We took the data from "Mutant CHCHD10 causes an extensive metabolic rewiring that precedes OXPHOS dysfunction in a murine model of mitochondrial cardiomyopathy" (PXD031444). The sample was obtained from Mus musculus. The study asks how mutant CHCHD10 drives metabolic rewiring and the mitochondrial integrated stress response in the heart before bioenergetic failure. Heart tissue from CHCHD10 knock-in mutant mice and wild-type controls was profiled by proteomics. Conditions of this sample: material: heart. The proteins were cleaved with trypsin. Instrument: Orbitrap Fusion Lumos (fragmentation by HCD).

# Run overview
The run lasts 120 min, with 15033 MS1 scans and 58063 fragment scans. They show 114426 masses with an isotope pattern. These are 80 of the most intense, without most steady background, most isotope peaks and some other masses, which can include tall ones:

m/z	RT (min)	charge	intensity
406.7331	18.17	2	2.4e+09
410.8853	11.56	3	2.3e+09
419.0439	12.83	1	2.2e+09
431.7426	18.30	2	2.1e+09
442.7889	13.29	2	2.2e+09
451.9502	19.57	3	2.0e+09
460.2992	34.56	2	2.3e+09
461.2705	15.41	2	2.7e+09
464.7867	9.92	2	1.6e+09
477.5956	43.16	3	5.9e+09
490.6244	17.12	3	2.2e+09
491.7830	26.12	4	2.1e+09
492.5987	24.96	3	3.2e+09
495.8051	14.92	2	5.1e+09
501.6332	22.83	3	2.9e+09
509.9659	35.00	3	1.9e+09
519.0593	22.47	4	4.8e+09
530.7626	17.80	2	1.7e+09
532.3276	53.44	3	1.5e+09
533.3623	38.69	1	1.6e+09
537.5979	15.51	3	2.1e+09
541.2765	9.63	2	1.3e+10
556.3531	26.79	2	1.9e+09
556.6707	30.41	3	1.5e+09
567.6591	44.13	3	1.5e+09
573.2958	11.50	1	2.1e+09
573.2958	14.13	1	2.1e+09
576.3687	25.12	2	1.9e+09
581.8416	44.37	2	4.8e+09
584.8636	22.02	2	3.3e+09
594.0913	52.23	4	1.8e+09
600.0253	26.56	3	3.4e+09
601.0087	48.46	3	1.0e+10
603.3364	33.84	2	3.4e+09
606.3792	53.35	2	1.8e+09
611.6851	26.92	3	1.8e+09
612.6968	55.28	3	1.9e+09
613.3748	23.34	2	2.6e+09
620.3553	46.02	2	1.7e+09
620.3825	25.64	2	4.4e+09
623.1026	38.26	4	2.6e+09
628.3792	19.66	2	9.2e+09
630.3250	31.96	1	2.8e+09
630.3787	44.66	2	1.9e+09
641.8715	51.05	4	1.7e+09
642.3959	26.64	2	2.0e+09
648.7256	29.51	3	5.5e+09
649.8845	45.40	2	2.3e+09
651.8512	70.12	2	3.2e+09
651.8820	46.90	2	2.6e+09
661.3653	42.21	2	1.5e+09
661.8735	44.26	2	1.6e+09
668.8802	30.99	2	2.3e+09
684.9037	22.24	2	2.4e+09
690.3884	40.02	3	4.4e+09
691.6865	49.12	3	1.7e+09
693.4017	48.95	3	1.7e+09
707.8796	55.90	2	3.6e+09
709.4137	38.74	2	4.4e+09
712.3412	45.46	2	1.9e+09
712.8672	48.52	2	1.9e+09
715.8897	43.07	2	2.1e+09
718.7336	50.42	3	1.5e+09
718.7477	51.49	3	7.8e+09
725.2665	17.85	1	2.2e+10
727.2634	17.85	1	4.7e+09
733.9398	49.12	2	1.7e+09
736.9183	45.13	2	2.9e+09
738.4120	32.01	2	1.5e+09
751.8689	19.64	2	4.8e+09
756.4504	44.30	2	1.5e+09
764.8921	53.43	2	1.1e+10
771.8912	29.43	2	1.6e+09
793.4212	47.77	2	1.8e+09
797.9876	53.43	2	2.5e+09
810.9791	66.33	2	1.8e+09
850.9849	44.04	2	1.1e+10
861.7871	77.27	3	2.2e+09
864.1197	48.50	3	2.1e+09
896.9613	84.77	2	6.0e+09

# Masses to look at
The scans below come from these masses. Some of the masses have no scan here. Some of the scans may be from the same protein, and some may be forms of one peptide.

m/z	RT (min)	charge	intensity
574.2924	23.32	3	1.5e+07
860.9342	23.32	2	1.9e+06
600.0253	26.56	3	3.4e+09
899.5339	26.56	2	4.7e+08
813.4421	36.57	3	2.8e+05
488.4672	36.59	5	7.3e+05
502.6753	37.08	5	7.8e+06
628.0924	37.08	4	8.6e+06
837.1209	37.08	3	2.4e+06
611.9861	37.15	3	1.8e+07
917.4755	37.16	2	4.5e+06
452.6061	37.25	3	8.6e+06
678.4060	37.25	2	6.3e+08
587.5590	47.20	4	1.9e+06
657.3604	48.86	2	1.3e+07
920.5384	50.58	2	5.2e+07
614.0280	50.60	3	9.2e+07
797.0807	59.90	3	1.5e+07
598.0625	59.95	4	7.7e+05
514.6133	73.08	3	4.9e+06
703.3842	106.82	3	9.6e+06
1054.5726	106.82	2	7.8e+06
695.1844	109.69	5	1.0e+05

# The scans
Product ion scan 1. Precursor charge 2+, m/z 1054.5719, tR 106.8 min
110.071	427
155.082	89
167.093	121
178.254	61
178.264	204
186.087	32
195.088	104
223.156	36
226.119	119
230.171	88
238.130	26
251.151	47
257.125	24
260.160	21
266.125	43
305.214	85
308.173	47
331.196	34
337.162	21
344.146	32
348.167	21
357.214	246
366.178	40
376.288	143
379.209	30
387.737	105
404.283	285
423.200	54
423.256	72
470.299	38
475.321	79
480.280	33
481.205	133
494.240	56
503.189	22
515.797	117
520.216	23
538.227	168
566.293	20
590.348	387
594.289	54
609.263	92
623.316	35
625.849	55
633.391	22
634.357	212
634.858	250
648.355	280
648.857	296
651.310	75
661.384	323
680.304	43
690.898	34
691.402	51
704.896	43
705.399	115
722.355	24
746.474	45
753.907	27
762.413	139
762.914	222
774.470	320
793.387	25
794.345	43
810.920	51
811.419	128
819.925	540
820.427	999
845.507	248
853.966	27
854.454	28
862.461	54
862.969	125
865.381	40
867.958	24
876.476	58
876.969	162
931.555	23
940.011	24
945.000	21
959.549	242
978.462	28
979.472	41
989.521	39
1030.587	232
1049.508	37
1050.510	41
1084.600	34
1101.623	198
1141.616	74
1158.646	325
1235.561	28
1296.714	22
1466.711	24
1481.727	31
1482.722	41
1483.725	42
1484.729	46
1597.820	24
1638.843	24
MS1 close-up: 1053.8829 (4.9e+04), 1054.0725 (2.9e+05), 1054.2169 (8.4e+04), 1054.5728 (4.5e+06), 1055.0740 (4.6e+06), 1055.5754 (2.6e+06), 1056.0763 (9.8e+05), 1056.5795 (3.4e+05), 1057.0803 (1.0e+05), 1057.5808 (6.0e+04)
Putative IDs: {"(tmtpro)-VADALANAAGHLDDLPGAL": "very strong, 99%"}
Source protein: Alpha globin 1 (Hba-a1, Q91VB8)
Explained peaks: 820.427 b14++ isotope, 819.925 b14++, 110.071 H immonium, 590.348 b3+, 1158.646 b10+, 661.384 b4+, 774.470 b5+, 648.857 b11++ isotope, 404.283 b1+, 648.355 b11++, 845.507 b6+, 357.214 y4+, 959.549 b7+, 1030.587 b8+, 762.914 b13++ isotope, 1101.623 b9+, 376.288 a1+, 762.413 b13++, 481.205 internal HLDD, 811.419 b14-NH3++, 167.093 internal GH-CO, 226.119 internal PGA, 195.088 internal GH, 155.082 internal PG, 305.214 tag ion, 475.321 b2+, 1141.616 b10-NH3+, 423.200 internal GHLD, 810.920 b14-H2O++, 251.151 internal HL, 308.173 internal GHL, 746.474 a5+, 704.896 b12++, 266.125 internal AGH, 366.178 internal HLD, 470.299 y5+, 223.156 internal HL-CO, 623.316 y13-H2O++, 1084.600 b9-NH3+, 186.087 internal AN, 344.146 internal LDD, 379.209 internal AGHL, 257.125 internal ANA, 867.958 b15-NH3++, 1638.843 b14+, 931.555 a7+, 633.391 a4+, 337.162 internal AAGH, 260.160 y3+, 945.000 b17-NH3++, 566.293 y12-H2O++

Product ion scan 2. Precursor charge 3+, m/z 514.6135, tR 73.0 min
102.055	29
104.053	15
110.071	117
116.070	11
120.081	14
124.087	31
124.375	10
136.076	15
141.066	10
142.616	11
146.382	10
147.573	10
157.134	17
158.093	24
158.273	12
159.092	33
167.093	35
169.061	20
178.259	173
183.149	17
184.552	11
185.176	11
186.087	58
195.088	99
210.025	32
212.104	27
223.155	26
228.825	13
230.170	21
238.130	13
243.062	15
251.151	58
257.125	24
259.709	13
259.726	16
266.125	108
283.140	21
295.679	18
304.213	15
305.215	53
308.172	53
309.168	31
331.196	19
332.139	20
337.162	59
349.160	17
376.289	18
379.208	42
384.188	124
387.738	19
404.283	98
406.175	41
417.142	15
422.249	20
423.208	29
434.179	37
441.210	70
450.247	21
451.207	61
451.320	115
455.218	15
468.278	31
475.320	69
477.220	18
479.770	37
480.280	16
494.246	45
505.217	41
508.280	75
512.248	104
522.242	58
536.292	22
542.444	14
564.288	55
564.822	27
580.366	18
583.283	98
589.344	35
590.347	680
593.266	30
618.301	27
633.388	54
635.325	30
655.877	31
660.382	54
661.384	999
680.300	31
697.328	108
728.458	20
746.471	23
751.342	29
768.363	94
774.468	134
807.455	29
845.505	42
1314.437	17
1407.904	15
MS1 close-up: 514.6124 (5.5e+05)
Compared with scan 1, the neutral mass is about 566.31 Da lighter. Recurring here: scan 1's b1+, b2+, b3+, b4+, b5+ and b6+.
Putative IDs: {"(tmtpro)-VADALANAAGHLD": "very strong, 99%"}
Source protein: Alpha globin 1 (Hba-a1, Q91VB8)
Explained peaks: 661.384 b4+, 590.347 b3+, 774.468 b5+, 384.188 y3+, 110.071 H immonium, 697.328 y7+, 266.125 internal AGH, 512.248 y5+, 195.088 internal GH, 404.283 b1+, 583.283 y6+, 768.363 y8+, 441.210 y4+, 475.320 b2+, 337.162 internal AAGH, 186.087 internal AN, 251.151 internal HL, 633.388 a4+, 305.215 tag ion, 308.172 internal GHL, 845.505 b6+, 379.208 internal AGHL, 167.093 internal GH-CO, 680.300 y7-NH3+, 751.342 y8-NH3+, 212.104 y4-H2O++, 223.155 internal HL-CO, 158.093 internal AN-CO, 257.125 internal ANA, 746.471 a5+, 283.140 y6-H2O++, 376.289 a1+

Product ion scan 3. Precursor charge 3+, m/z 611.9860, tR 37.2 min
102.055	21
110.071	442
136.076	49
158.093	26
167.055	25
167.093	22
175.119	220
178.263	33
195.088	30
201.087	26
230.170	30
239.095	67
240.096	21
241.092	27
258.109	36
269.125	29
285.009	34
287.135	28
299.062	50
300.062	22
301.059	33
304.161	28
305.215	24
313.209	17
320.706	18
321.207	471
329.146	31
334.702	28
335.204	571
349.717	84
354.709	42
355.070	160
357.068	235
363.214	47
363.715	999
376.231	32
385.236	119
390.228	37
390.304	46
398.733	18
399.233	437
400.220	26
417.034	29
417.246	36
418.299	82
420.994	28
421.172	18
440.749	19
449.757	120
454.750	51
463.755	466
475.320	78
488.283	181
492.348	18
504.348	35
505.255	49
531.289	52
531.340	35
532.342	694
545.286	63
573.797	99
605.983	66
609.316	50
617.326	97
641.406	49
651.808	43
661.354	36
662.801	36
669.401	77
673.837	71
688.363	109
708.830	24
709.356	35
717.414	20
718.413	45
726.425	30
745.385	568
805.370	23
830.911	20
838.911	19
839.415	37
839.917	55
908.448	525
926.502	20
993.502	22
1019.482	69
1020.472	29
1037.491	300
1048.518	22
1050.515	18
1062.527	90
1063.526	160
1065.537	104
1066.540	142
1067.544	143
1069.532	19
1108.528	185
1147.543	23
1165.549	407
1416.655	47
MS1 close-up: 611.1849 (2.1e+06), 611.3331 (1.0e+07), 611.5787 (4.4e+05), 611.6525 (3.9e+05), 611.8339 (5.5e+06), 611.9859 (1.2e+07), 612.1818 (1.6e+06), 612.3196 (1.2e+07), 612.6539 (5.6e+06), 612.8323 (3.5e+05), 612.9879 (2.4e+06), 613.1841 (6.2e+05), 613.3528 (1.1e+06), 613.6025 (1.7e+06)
Putative IDs: {"(tmtpro)-IGGHGAEYGAEALER": "very strong, 99%"}
Source protein: Alpha globin 1 (Hba-a1, Q91VB8)
Explained peaks: 363.715 b5++, 532.342 b3+, 335.204 b4++, 745.385 y7+, 908.448 y8+, 463.755 b7++, 110.071 H immonium, 399.233 b6++, 1165.549 y11+, 1037.491 y9+, 175.119 y1+, 1108.528 y10+, 488.283 y4+, 688.363 y6+, 573.797 b9++, 617.326 y5+, 418.299 b1+, 475.320 b2+, 669.401 b4+, 673.837 b11++, 1019.482 y9-H2O+, 605.983 prec-H2O+++, 545.286 b8++, 454.750 b7-H2O++, 609.316 b10++, 641.406 a4+, 136.076 Y immonium, 1416.655 y14+, 390.304 a1+, 651.808 y12++, 354.709 b5-H2O++, 390.228 b6-H2O++, 417.246 y3+, 258.109 internal GAE, 709.356 b12++, 504.348 a3+, 329.146 internal GAEA, 195.088 internal GH, 726.425 b5+, 1020.472 y9-NH3+, 287.135 y2-NH3+, 304.161 y2+, 201.087 internal AE, 158.093 y1-NH3+, 400.220 y3-NH3+, 305.215 tag ion, 708.830 y14++, 1147.543 y11-H2O+, 167.093 internal GH-CO, 102.055 E immonium, 926.502 b7+, 421.172 internal GAEY

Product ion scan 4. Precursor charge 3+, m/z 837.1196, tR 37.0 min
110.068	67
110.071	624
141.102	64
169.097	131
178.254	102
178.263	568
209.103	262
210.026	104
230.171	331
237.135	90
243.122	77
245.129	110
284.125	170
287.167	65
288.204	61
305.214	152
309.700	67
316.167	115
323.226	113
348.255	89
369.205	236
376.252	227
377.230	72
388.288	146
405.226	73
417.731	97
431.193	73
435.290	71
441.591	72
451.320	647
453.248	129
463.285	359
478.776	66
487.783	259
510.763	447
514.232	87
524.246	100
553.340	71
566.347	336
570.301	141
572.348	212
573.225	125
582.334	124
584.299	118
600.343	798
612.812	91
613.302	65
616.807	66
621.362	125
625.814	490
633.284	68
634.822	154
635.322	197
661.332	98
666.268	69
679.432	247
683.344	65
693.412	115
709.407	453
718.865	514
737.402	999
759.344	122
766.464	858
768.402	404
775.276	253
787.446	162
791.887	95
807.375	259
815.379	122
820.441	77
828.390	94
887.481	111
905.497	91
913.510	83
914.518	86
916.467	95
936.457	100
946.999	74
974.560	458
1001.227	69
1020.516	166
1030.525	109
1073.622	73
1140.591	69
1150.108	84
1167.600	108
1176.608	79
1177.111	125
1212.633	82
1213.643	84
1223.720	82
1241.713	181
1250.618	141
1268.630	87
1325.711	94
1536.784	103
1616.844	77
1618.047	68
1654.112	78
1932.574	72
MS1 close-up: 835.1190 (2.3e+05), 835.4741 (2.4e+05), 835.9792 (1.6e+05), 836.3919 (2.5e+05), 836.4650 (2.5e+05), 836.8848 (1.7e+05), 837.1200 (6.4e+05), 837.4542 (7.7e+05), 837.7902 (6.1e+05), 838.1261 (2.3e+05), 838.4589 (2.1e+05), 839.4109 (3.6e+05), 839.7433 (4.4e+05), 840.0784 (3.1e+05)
Putative IDs: {"(tmtpro)-ASHHPADFTPAVHASLDK(tmtpro)": "very strong, 99%"}
Source protein: Alpha globin 1 (Hba-a1, Q91VB8)
Explained peaks: 737.402 b4+, 766.464 y4+, 600.343 b3+, 451.320 y1+, 110.071 H immonium, 718.865 b11++, 625.814 b9-H2O++, 974.560 y6+, 709.407 a4+, 510.763 b7++, 768.402 b12++, 463.285 b2+, 566.347 y2+, 209.103 internal HA, 487.783 y6++, 679.432 y3+, 369.205 b4++, 376.252 b1+, 572.348 a3+, 635.322 b9++ isotope, 1241.713 y9+, 284.125 internal PAD, 1020.516 b7+, 634.822 b9++, 305.214 tag ion, 1250.618 b9-H2O+, 169.097 internal PA, 453.248 b6++, 621.362 y9++, 582.334 b3-H2O+, 584.299 b8++, 887.481 b6-H2O+, 417.731 b5++, 905.497 b6+, 237.135 internal VH, 348.255 a1+, 1268.630 b9+, 946.999 y15-NH3++, 1073.622 y7+, 431.193 internal PADF, 405.226 internal PAVH, 435.290 a2+, 478.776 y6-H2O++, 683.344 b10++, 141.102 internal PA-CO

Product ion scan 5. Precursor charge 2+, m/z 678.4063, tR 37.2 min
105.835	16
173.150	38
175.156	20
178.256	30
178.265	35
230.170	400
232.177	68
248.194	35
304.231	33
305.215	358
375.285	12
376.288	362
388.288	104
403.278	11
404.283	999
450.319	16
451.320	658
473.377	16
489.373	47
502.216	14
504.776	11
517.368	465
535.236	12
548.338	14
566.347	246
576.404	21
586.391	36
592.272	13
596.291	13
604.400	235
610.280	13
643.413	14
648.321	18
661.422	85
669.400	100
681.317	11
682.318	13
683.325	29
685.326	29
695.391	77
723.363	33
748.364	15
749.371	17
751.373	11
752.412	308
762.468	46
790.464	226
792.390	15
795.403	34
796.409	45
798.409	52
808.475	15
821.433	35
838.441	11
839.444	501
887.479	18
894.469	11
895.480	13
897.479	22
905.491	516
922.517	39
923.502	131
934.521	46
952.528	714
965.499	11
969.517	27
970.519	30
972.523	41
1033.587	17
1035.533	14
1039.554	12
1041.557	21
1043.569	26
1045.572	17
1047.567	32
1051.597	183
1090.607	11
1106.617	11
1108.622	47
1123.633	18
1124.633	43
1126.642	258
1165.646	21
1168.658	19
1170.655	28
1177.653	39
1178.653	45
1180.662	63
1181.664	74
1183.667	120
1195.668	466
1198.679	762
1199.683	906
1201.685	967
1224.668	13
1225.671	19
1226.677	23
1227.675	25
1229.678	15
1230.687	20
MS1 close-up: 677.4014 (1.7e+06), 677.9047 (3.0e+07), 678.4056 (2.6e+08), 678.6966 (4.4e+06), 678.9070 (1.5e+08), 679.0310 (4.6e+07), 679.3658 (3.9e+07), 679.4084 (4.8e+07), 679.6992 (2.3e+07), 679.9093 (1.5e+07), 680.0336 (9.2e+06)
Putative IDs: {"(tmtpro)-VLSGEDK(tmtpro)": "very strong, 99%"}
Source protein: Alpha globin 1 (Hba-a1, Q91VB8)
Explained peaks: 404.283 b1+, 952.528 y6+, 451.320 y1+, 905.491 b6+, 839.444 y5+, 517.368 b2+, 376.288 a1+, 305.215 tag ion, 752.412 y4+, 566.347 y2+, 604.400 b3+, 790.464 b5+, 669.400 prec-H2O++, 661.422 b4+, 695.391 y3+, 489.373 a2+, 934.521 y6-H2O+, 762.468 a5+, 586.391 b3-H2O+, 821.433 y5-H2O+, 576.404 a3+, 887.479 b6-H2O+, 643.413 b4-H2O+, 548.338 y2-H2O+

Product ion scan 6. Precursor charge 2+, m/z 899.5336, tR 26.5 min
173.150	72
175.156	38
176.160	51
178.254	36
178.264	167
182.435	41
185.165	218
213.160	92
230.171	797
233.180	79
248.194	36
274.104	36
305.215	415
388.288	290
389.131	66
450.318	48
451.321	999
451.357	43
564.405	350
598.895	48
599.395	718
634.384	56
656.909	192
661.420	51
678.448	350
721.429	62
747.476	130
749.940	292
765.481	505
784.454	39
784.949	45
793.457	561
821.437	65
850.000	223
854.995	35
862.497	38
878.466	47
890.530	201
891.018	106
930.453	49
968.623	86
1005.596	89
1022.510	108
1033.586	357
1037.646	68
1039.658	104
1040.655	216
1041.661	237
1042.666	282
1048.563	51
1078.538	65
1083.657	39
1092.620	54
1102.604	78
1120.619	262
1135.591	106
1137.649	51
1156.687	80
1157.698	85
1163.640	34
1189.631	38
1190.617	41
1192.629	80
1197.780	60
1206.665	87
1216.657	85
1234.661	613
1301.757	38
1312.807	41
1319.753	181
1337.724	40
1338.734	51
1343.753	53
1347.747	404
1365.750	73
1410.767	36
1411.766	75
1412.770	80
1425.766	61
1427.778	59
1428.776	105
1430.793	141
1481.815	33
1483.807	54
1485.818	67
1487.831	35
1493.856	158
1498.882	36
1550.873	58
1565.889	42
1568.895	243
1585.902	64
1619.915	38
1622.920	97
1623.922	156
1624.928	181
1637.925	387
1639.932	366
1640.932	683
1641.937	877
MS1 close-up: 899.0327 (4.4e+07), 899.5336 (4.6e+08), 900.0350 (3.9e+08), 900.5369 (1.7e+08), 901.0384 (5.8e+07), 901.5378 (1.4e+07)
Putative IDs: {"VLSGEDK(tmtpro)SNIK(tmtpro)": "very strong, 99%"}
Source protein: Alpha globin 1 (Hba-a1, Q91VB8)
Explained peaks: 451.321 y1+, 599.395 y5++, 1234.661 b9+, 793.457 y9++, 765.481 y4+, 305.215 tag ion, 1347.747 b10+, 1033.586 b7+, 564.405 y2+, 678.448 y3+, 749.940 y8++, 1120.619 b8+, 850.000 y10++, 185.165 a2+, 890.530 prec-H2O++, 656.909 y6++, 1319.753 a10+, 747.476 y4-H2O+, 891.018 prec-NH3++, 213.160 b2+, 1005.596 a7+, 1206.665 a9+, 1216.657 b9-H2O+, 1102.604 b8-H2O+, 389.131 internal SGED, 1585.902 y9+, 721.429 y7++, 1197.780 y5+, 634.384 internal K(tmtpro)SN, 1092.620 a8+, 661.420 y3-NH3+, 784.949 y9-NH3++, 1312.807 y6+, 784.454 y9-H2O++, 274.104 internal SGE, 1498.882 y8+

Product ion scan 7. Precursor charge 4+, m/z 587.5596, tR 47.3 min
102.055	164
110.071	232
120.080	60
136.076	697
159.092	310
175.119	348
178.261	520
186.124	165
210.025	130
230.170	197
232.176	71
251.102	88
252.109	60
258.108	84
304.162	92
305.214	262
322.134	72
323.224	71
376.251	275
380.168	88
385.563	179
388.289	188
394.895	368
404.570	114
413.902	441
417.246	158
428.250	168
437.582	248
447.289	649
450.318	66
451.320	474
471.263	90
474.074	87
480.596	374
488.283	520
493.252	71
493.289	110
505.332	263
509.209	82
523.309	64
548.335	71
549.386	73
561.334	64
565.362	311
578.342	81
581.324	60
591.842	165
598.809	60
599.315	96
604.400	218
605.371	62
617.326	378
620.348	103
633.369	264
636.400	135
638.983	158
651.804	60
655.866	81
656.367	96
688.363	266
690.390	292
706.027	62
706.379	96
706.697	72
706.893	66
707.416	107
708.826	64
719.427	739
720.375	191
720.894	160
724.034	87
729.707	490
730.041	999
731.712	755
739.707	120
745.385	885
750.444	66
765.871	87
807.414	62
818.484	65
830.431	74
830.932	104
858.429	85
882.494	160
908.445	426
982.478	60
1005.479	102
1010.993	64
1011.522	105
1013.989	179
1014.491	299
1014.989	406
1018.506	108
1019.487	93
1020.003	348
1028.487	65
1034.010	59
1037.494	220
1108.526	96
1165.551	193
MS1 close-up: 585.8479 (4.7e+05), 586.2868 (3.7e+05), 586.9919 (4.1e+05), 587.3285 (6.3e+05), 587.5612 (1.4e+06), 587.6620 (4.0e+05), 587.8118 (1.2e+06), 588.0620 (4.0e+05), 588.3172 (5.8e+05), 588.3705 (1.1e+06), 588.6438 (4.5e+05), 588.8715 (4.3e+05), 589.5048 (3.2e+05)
Against scan 3, this peptide measures about 513.27 Da heavier. The peaks in common include scan 3's y6+, y7+, y8+, y9+, y10+, y11+, y12++ and y14++. Moved by the same mass, divided by the ion's charge: scan 3's b4++ to 591.842 (b9++ here), b5++ to 620.348 (b10++ here), b6++ to 655.866 (b11++ here), b9++ to 830.431 (b14++ here).
Putative IDs: {"AAWGK(tmtpro)IGGHGAEYGAEALER": "very strong, 99%"}
Source protein: Alpha globin 1 (Hba-a1, Q91VB8)
Explained peaks: 745.385 y7+, 136.076 Y immonium, 488.283 y4+, 413.902 b10+++, 908.445 y8+, 617.326 y5+, 480.596 b12+++, 394.895 b9+++, 175.119 y1+, 159.092 W immonium, 688.363 y6+, 305.214 tag ion, 437.582 b11+++, 110.071 H immonium, 1037.494 y9+, 1165.551 y11+, 591.842 b9++, 102.055 E immonium, 417.246 y3+, 830.932 b14++ isotope, 620.348 b10++, 1108.526 y10+, 599.315 y5-H2O+, 656.367 b11++ isotope, 1019.487 y9-H2O+, 304.162 y2+, 258.108 internal GAE, 655.866 b11++, 830.431 b14++, 818.484 b5+, 708.826 y14++, 523.309 b8++, 252.109 internal GGH, 651.804 y12++

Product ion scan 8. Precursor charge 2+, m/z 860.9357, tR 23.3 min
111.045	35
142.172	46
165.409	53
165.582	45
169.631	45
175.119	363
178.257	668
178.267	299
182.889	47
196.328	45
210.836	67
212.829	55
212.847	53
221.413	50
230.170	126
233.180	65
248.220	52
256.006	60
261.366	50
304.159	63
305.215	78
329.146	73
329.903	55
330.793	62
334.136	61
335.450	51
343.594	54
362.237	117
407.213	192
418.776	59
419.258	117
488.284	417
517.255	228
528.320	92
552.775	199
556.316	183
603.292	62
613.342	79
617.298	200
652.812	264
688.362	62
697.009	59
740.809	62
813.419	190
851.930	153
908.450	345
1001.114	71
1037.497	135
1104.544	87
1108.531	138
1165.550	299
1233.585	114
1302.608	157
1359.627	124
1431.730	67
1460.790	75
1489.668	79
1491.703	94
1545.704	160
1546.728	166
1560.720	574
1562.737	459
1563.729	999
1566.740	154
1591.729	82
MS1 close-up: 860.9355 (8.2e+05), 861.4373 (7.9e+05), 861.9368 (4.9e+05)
Against scan 3, this peptide measures about 113.08 Da lighter. Shared peaks include scan 3's y1+, y2+, y4+, y6+, y8+, y9+, y10+ and y11+. Shifted by that mass: that scan's b2+ to 362.237 (b1+ here), b3+ to 419.258 (b2+ here), b4+ to 556.316 (b3+ here), b5+ to 613.342 (b4+ here), b7+ to 813.419 (b6+ here).
Putative IDs: {"(tmtpro)-GGHGAEYGAEALER": "very strong, 99%"}
Source protein: Alpha globin 1 (Hba-a1, Q91VB8)
Explained peaks: 488.284 y4+, 175.119 y1+, 908.450 y8+, 1165.550 y11+, 652.812 b11++, 517.255 b8++, 617.298 b10++, 552.775 b9++, 813.419 b6+, 556.316 b3+, 1302.608 y12+, 851.930 prec-H2O++, 1108.531 y10+, 1037.497 y9+, 1359.627 y13+, 362.237 b1+, 419.258 b2+, 1233.585 b10+, 528.320 a3+, 1104.544 b9+, 613.342 b4+, 305.215 tag ion, 329.146 internal GAEA, 304.159 y2+, 688.362 y6+

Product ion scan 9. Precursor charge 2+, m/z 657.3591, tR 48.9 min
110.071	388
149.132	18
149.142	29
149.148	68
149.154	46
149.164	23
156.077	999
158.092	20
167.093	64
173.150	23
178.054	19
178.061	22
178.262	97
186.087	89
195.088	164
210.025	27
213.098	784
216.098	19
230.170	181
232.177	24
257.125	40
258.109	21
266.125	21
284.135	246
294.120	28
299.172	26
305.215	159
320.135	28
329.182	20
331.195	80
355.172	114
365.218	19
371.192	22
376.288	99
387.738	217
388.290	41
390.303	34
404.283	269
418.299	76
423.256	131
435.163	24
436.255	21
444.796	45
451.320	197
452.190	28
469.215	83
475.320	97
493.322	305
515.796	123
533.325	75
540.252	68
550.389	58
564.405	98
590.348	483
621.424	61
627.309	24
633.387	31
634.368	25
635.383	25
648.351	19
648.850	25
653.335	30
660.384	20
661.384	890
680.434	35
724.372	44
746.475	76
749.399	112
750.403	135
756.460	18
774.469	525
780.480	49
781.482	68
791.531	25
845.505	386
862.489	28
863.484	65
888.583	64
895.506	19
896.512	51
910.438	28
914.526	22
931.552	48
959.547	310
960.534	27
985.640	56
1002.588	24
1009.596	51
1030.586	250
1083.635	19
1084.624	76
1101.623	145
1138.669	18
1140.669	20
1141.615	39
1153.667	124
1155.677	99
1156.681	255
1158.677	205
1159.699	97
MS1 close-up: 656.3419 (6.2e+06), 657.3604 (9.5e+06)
Relative to scan 2, the neutral mass is about 228.12 Da lighter. The peaks in common include that scan's b1+, b2+, b3+, b4+, b5+ and b6+. Moved by the same mass: that scan's y3+ to 156.077 (y1+ here), y4+ to 213.098 (y2+ here), y5+ to 284.135 (y3+ here), y6+ to 355.172 (y4+ here), y7+ to 469.215 (y5+ here).
Putative IDs: {"(tmtpro)-VADALANAAGH": "very strong, 99%"}
Source protein: Alpha globin 1 (Hba-a1, Q91VB8)
Explained peaks: 156.077 y1+, 661.384 b4+, 213.098 y2+, 774.469 b5+, 590.348 b3+, 110.071 H immonium, 845.505 b6+, 959.547 b7+, 404.283 b1+, 1030.586 b8+, 284.135 y3+, 195.088 y2-H2O+, 305.215 tag ion, 1101.623 b9+, 355.172 y4+, 376.288 a1+, 475.320 b2+, 186.087 internal AN, 469.215 y5+, 746.475 a5+, 540.252 y6+, 931.552 a7+, 724.372 y8+, 257.125 internal ANA, 1141.615 b10-NH3+, 633.387 a4+, 653.335 y7+, 910.438 y10+, 452.190 y5-NH3+, 299.172 internal LAN, 648.850 prec-NH3++, 1002.588 a8+, 371.192 internal ADAL, 258.109 internal ADA, 266.125 y3-H2O+, 158.092 internal AN-CO, 648.351 prec-H2O++, 756.460 b5-H2O+

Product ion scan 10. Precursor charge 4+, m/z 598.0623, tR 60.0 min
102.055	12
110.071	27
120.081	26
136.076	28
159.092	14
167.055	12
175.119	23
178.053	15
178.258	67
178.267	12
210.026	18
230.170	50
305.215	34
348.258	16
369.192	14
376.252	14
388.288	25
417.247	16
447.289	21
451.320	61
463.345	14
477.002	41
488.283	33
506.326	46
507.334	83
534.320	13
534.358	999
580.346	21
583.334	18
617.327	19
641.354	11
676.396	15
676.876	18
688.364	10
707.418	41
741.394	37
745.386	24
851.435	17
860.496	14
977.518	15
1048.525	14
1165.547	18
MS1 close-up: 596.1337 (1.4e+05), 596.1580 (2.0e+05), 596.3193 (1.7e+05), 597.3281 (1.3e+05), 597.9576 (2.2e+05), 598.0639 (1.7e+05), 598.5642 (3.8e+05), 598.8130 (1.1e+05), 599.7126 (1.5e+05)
Compared with scan 7, this peptide measures about 42.01 Da heavier. Recurring here: scan 7's y1+, y3+, y4+, y5+, y6+, y7+ and y11+. Moved by the same mass, divided by the ion's charge: that scan's b5+ to 860.496, b10++ to 641.354, b11++ to 676.876, b14++ to 851.435.
Putative IDs: {"(tmtpro)-AAWGK(ac)IGGHGAEYGAEALER": "strong, 85%", "something unlisted": "very weak, 15%"}
Source protein: Alpha globin 1 (Hba-a1, Q91VB8)
Explained peaks: 741.394 b12++, 305.215 tag ion, 488.283 y4+, 136.076 Y immonium, 110.071 H immonium, 745.386 y7+, 175.119 y1+, 447.289 b2+, 617.327 y5+, 1165.547 y11+, 676.876 b11++, 851.435 b14++, 348.258 a1+, 417.247 y3+, 860.496 b5+, 159.092 W immonium, 376.252 b1+, 102.055 E immonium, 641.354 b10++, 688.364 y6+

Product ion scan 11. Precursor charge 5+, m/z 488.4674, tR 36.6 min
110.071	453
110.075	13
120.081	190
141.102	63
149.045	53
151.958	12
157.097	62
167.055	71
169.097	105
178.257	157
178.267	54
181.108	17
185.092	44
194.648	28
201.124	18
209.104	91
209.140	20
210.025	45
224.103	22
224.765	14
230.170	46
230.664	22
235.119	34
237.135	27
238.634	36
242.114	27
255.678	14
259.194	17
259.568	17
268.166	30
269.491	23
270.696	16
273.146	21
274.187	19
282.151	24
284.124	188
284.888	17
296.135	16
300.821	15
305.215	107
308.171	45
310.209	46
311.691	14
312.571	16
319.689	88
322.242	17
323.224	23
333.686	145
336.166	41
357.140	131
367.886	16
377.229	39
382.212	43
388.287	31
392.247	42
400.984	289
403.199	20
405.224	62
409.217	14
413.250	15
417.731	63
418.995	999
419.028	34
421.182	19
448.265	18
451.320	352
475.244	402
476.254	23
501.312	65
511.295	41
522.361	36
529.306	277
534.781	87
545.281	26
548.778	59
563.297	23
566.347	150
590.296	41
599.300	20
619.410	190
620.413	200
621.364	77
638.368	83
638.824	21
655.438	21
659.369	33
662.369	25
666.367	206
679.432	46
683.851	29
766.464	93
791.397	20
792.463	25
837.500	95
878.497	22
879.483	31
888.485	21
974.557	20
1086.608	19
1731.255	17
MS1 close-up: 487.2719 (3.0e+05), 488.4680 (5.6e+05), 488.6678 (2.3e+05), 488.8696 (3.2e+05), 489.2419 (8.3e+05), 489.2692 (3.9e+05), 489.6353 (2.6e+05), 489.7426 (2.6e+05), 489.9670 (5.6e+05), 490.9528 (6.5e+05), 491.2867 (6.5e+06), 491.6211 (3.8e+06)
Compared with scan 4, the neutral mass is about 71.04 Da lighter. Recurring here: that scan's y1+, y2+, y3+, y4+, y6+ and y9++. Moved by the same mass, divided by the ion's charge: scan 4's b2+ to 392.247 (b1+ here), b3+ to 529.306 (b2+ here), b4+ to 666.367 (b3+ here), b4++ to 333.686 (b3++ here), b5++ to 382.212 (b4++ here).
Putative IDs: {"(tmtpro)-SHHPADFTPAVHASLDK(tmtpro)": "very strong, 99%"}
Source protein: Alpha globin 1 (Hba-a1, Q91VB8)
Explained peaks: 110.071 H immonium, 475.244 b6++, 451.320 y1+, 529.306 b2+, 666.367 b3+, 120.081 F immonium, 284.124 internal PAD, 566.347 y2+, 333.686 b3++, 305.215 tag ion, 169.097 internal PA, 837.500 y5+, 766.464 y4+, 209.104 internal HA, 638.368 a3+, 621.364 y9++, 501.312 a2+, 141.102 internal PA-CO, 417.731 b5++, 405.224 internal PAVH, 548.778 b7++, 679.432 y3+, 308.171 internal AVH, 382.212 b4++, 392.247 b1+, 511.295 b2-H2O+, 590.296 b8-H2O++, 235.119 internal HP, 268.166 internal PAV, 237.135 internal VH, 563.297 internal PAVHAS, 638.824 b9-H2O++, 209.140 internal VH-CO, 974.557 y6+, 599.300 b8++, 421.182 internal HPAD, 201.124 internal SL, 181.108 internal HA-CO, 296.135 internal HAS, 409.217 internal HASL

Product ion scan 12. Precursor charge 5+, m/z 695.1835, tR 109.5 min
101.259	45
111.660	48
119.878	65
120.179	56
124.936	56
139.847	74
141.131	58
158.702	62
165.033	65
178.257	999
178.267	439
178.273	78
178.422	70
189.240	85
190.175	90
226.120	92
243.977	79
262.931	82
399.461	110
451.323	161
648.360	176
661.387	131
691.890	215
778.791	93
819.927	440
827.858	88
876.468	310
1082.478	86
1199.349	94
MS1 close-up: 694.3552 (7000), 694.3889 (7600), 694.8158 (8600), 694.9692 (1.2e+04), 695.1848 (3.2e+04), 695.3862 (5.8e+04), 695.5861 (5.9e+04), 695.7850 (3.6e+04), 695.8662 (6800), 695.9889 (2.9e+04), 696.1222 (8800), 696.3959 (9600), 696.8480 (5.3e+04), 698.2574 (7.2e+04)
Relative to scan 1, this peptide measures about 1363.75 Da heavier. Shared peaks include that scan's b4+, b11++ and b14++.
Putative IDs: {"(tmtpro)-VADALANAAGHLDDLPGALSALSDLHAHK(tmtpro)": "weak, 60%", "something unlisted": "weak, 40%"}
Source protein: Alpha globin 1 (Hba-a1, Q91VB8), if the peptide is right
Explained peaks: 819.927 b14++, 876.468 b15++, 691.890 y10++, 648.360 b11++, 451.323 y1+, 661.387 b4+, 226.120 internal PGA

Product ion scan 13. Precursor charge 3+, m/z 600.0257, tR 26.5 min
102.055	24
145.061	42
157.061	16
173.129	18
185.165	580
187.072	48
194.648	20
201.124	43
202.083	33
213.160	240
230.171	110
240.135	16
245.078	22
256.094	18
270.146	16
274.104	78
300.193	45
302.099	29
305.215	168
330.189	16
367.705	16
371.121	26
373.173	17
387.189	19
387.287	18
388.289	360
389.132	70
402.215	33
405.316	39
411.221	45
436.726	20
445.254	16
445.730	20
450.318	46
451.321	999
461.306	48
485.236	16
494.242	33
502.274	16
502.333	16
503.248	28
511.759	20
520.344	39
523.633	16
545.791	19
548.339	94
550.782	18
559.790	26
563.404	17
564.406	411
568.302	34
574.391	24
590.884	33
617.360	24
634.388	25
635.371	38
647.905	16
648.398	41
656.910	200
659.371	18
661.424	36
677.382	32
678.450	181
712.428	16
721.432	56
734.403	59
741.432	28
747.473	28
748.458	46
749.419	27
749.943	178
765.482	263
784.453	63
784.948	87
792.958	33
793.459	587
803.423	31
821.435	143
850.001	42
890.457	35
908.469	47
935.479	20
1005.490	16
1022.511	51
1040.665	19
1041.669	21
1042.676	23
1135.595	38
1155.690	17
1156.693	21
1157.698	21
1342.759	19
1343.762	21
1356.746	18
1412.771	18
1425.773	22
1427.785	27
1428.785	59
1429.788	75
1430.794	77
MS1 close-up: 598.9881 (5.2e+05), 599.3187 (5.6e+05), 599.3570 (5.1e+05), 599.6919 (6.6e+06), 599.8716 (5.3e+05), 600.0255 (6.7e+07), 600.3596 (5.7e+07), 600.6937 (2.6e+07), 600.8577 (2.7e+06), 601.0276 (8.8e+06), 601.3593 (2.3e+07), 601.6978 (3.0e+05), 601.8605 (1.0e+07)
Same neutral mass as scan 6, in a different charge state and at about the same time. Shared peaks include that scan's y2+, y3+, y4+, y6++, y7++, y8++, y9++ and y10++.
Putative IDs: {"VLSGEDK(tmtpro)SNIK(tmtpro)": "very strong, 99%"}
Source protein: Alpha globin 1 (Hba-a1, Q91VB8)
Explained peaks: 451.321 y1+, 793.459 y9++, 185.165 a2+, 564.406 y2+, 765.482 y4+, 213.160 b2+, 656.910 y6++, 678.450 y3+, 749.943 y8++, 305.215 tag ion, 548.339 internal DK(tmtpro), 784.948 y9-NH3++, 274.104 internal SGE, 389.132 internal SGED, 784.453 y9-H2O++, 734.403 internal GEDK(tmtpro), 721.432 y7++, 187.072 internal GE, 748.458 y4-NH3+, 300.193 b3+, 201.124 internal LS, 850.001 y10++, 145.061 internal SG, 648.398 y6-NH3++, 520.344 internal K(tmtpro)S, 635.371 internal DK(tmtpro)S, 661.424 y3-NH3+, 590.884 y5-NH3++, 202.083 internal SN, 677.382 internal EDK(tmtpro), 302.099 internal GED, 747.473 y4-H2O+, 741.432 y8-NH3++, 749.419 internal DK(tmtpro)SN, 634.388 internal K(tmtpro)SN, 102.055 E immonium, 617.360 internal DK(tmtpro)S-H2O, 245.078 internal ED, 387.189 internal LSGE, 659.371 internal EDK(tmtpro)-H2O, 173.129 internal LS-CO, 256.094 internal SGE-H2O, 647.905 y6-H2O++, 712.428 y7-H2O++, 502.333 internal K(tmtpro)S-H2O

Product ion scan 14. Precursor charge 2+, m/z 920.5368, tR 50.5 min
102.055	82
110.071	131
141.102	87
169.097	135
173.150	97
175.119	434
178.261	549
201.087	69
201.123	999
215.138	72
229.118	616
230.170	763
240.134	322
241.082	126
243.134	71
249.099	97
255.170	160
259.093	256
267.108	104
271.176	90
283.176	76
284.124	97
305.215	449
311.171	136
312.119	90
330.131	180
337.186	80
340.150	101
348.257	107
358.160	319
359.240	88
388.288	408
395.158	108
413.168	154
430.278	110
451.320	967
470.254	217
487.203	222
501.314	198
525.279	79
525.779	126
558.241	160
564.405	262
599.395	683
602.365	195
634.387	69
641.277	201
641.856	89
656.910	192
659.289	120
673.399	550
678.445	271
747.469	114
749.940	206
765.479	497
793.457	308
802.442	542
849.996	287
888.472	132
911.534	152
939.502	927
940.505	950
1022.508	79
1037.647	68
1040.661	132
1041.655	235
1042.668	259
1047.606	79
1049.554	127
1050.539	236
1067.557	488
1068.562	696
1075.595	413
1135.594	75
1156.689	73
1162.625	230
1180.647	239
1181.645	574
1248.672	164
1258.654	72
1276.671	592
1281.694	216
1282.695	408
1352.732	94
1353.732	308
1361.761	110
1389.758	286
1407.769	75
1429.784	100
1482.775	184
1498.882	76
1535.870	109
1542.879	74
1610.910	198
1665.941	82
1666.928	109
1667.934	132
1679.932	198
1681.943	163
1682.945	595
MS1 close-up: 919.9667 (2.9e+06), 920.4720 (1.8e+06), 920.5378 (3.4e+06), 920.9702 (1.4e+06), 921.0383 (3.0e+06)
Compared with scan 13, this peptide measures about 42.00 Da heavier. The peaks in common include that scan's y1+, y2+, y3+, y4+, y6++, y8++, y9++ and y10++. Moved by the same mass: that scan's b2+ to 255.170.
Putative IDs: {"(ac)-VLSGEDK(tmtpro)SNIK(tmtpro)": "very strong, 99%"}
Source protein: Alpha globin 1 (Hba-a1, Q91VB8)
Explained peaks: 451.320 y1+, 599.395 y5++, 1276.671 b9+, 765.479 y4+, 305.215 tag ion, 1075.595 b7+, 793.457 y9++, 849.996 y10++, 1389.758 b10+, 678.445 y3+, 564.405 y2+, 1162.625 b8+, 749.940 y8++, 656.910 y6++, 1248.672 a9+, 255.170 b2+, 911.534 prec-H2O++, 747.469 y4-H2O+, 1361.761 a10+, 102.055 E immonium, 1047.606 a7+, 1498.882 y8+, 1258.654 b9-H2O+, 634.387 internal K(tmtpro)SN

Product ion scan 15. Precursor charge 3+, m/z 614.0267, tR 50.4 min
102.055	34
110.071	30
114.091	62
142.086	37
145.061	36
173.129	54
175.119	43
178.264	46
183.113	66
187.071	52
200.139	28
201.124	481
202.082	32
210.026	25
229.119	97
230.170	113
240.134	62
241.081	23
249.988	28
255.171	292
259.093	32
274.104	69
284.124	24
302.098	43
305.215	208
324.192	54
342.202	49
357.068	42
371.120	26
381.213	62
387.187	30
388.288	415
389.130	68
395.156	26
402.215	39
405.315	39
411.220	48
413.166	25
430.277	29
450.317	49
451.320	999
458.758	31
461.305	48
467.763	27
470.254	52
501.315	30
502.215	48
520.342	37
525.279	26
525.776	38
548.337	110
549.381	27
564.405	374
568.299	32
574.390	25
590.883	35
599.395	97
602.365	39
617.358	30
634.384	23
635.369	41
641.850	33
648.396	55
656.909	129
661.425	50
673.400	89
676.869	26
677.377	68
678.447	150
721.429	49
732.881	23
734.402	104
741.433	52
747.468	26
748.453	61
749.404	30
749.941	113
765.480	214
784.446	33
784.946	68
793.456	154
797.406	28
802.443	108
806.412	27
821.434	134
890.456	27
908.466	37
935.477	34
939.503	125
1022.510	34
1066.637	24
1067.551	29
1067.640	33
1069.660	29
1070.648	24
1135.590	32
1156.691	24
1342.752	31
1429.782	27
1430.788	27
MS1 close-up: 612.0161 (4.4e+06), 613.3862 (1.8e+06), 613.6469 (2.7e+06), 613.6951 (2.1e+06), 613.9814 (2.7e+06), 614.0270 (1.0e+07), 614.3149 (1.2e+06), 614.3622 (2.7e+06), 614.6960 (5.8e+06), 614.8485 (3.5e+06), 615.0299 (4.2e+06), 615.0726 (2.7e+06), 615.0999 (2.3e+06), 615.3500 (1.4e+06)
Same neutral mass as scan 14, at another charge and at about the same time. Shared peaks include scan 14's y1+, y2+, y3+, y4+, y5++, y6++, y8++ and y9++.
Putative IDs: {"(ac)-VLSGEDK(tmtpro)SNIK(tmtpro)": "very strong, 99%"}
Source protein: Alpha globin 1 (Hba-a1, Q91VB8)
Explained peaks: 451.320 y1+, 201.124 internal LS, 564.405 y2+, 255.171 b2+, 765.480 y4+, 305.215 tag ion, 793.456 y9++, 678.447 y3+, 656.909 y6++, 749.941 y8++, 548.337 internal DK(tmtpro), 734.402 internal GEDK(tmtpro), 599.395 y5++, 274.104 internal SGE, 677.377 internal EDK(tmtpro), 389.130 internal SGED, 784.946 y9-NH3++, 183.113 internal LS-H2O, 114.091 a1+, 381.213 b4-H2O+, 748.453 y4-NH3+, 648.396 y6-NH3++, 324.192 b3-H2O+, 173.129 internal LS-CO, 741.433 y8-NH3++, 187.071 internal GE, 661.425 y3-NH3+, 342.202 b3+, 721.429 y7++, 302.098 internal GED, 635.369 internal DK(tmtpro)S, 142.086 b1+, 520.342 internal K(tmtpro)S, 145.061 internal SG, 590.883 y5-NH3++, 102.055 E immonium, 784.446 y9-H2O++, 202.082 internal SN, 617.358 internal DK(tmtpro)S-H2O, 387.187 internal LSGE, 747.468 y4-H2O+, 634.384 internal K(tmtpro)SN

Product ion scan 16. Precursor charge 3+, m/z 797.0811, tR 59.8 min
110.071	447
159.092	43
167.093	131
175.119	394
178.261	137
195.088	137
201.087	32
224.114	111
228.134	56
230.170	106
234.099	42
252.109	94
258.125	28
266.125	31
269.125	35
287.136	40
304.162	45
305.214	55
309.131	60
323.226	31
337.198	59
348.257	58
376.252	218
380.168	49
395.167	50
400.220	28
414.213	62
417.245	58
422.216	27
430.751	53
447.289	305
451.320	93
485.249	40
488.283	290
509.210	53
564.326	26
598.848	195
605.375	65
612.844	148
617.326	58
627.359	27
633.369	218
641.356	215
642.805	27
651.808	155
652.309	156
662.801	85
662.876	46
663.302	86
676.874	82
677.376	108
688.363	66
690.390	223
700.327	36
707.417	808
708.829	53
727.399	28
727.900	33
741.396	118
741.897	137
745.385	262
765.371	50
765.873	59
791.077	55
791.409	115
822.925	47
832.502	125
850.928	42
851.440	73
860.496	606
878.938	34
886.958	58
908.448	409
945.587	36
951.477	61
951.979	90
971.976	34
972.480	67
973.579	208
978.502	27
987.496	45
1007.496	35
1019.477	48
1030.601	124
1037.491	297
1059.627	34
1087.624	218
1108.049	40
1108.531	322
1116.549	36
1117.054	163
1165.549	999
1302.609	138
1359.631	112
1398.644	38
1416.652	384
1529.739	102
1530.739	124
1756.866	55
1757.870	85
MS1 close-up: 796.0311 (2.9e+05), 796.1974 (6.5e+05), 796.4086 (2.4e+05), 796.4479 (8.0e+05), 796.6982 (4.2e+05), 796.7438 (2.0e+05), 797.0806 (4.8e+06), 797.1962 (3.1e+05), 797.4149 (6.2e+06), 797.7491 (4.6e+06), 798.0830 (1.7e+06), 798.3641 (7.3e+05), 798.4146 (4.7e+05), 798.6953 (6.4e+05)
Same neutral mass as scan 10, at another charge and at about the same time. Recurring here: scan 10's b14++, y1+, y3+, y4+, y5+, y6+, y7+ and y11+.
Putative IDs: {"(tmtpro)-AAWGK(ac)IGGHGAEYGAEALER": "strong, 90%"}
Source protein: Alpha globin 1 (Hba-a1, Q91VB8)
Explained peaks: 1165.549 y11+, 860.496 b5+, 110.071 H immonium, 908.448 y8+, 175.119 y1+, 1416.652 y14+, 1108.531 y10+, 447.289 b2+, 1037.491 y9+, 488.283 y4+, 745.385 y7+, 690.390 b4+, 633.369 b3+, 1087.624 b8+, 376.252 b1+, 641.356 b10++, 973.579 b6+, 652.309 y12++ isotope, 651.808 y12++, 612.844 b9++, 1302.609 y12+, 195.088 internal GH, 741.897 b12++ isotope, 167.093 internal GH-CO, 832.502 a5+, 1530.739 y15+ isotope, 1030.601 b7+, 741.396 b12++, 791.409 prec-NH3+++, 1359.631 y13+, 677.376 b11++ isotope, 1529.739 y15+, 252.109 internal GGH, 951.979 b16++ isotope, 1757.870 y17+ isotope, 676.874 b11++, 851.440 b14++, 972.480 y18++ isotope, 688.363 y6+, 605.375 a3+, 414.213 internal WGK(ac), 951.477 b16++, 309.131 internal GGHG, 765.873 y15++ isotope, 348.257 a1+, 417.245 y3+, 617.326 y5+, 886.958 b15++, 228.134 internal GK(ac), 791.077 prec-H2O+++, 305.214 tag ion, 1756.866 y17+, 708.829 y14++, 430.751 b5++, 395.167 internal HGAE, 765.371 y15++, 1019.477 y9-H2O+, 822.925 b13++, 304.162 y2+, 159.092 W immonium, 485.249 internal AWGK(ac), 287.136 y2-NH3+, 1398.644 y14-H2O+, 945.587 a6+, 1007.496 y19++, 878.938 y17++, 1059.627 a8+, 971.976 y18++, 201.087 internal AE, 266.125 internal HGA, 400.220 y3-NH3+, 258.125 internal AW, 642.805 y12-H2O++

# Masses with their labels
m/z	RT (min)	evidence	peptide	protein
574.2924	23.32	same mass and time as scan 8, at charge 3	(tmtpro)-GGHGAEYGAEALER	Hba-a1
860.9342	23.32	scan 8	(tmtpro)-GGHGAEYGAEALER	Hba-a1
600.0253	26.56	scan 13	VLSGEDK(tmtpro)SNIK(tmtpro)	Hba-a1
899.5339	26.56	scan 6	VLSGEDK(tmtpro)SNIK(tmtpro)	Hba-a1
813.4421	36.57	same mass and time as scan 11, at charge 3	(tmtpro)-SHHPADFTPAVHASLDK(tmtpro)	Hba-a1
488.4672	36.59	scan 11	(tmtpro)-SHHPADFTPAVHASLDK(tmtpro)	Hba-a1
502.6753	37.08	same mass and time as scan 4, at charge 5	(tmtpro)-ASHHPADFTPAVHASLDK(tmtpro)	Hba-a1
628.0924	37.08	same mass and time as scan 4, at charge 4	(tmtpro)-ASHHPADFTPAVHASLDK(tmtpro)	Hba-a1
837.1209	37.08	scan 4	(tmtpro)-ASHHPADFTPAVHASLDK(tmtpro)	Hba-a1
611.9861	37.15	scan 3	(tmtpro)-IGGHGAEYGAEALER	Hba-a1
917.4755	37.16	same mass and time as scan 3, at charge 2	(tmtpro)-IGGHGAEYGAEALER	Hba-a1
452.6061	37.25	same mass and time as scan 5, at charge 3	(tmtpro)-VLSGEDK(tmtpro)	Hba-a1
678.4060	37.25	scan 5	(tmtpro)-VLSGEDK(tmtpro)	Hba-a1
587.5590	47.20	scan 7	AAWGK(tmtpro)IGGHGAEYGAEALER	Hba-a1
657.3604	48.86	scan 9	(tmtpro)-VADALANAAGH	Hba-a1
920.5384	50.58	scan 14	(ac)-VLSGEDK(tmtpro)SNIK(tmtpro)	Hba-a1
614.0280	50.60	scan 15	(ac)-VLSGEDK(tmtpro)SNIK(tmtpro)	Hba-a1
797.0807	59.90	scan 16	(tmtpro)-AAWGK(ac)IGGHGAEYGAEALER	Hba-a1
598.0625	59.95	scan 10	(tmtpro)-AAWGK(ac)IGGHGAEYGAEALER	Hba-a1
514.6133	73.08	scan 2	(tmtpro)-VADALANAAGHLD	Hba-a1
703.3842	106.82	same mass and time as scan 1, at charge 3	(tmtpro)-VADALANAAGHLDDLPGAL	Hba-a1
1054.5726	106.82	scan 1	(tmtpro)-VADALANAAGHLDDLPGAL	Hba-a1
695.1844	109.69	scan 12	(tmtpro)-VADALANAAGHLDDLPGALSALSDLHAHK(tmtpro) (uncertain)	Hba-a1, if the peptide is right

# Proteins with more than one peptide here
- Scans 1, 2, 3, 4, 5, 6, 7, 8, 9, 10, 11, 13, 14, 15 and 16: 10 peptides of Alpha globin 1 (Hba-a1, Q91VB8). These scans cover residues 2-32, 63-81 and 111-128 of its 142 residues. Scan 12 may belong here too.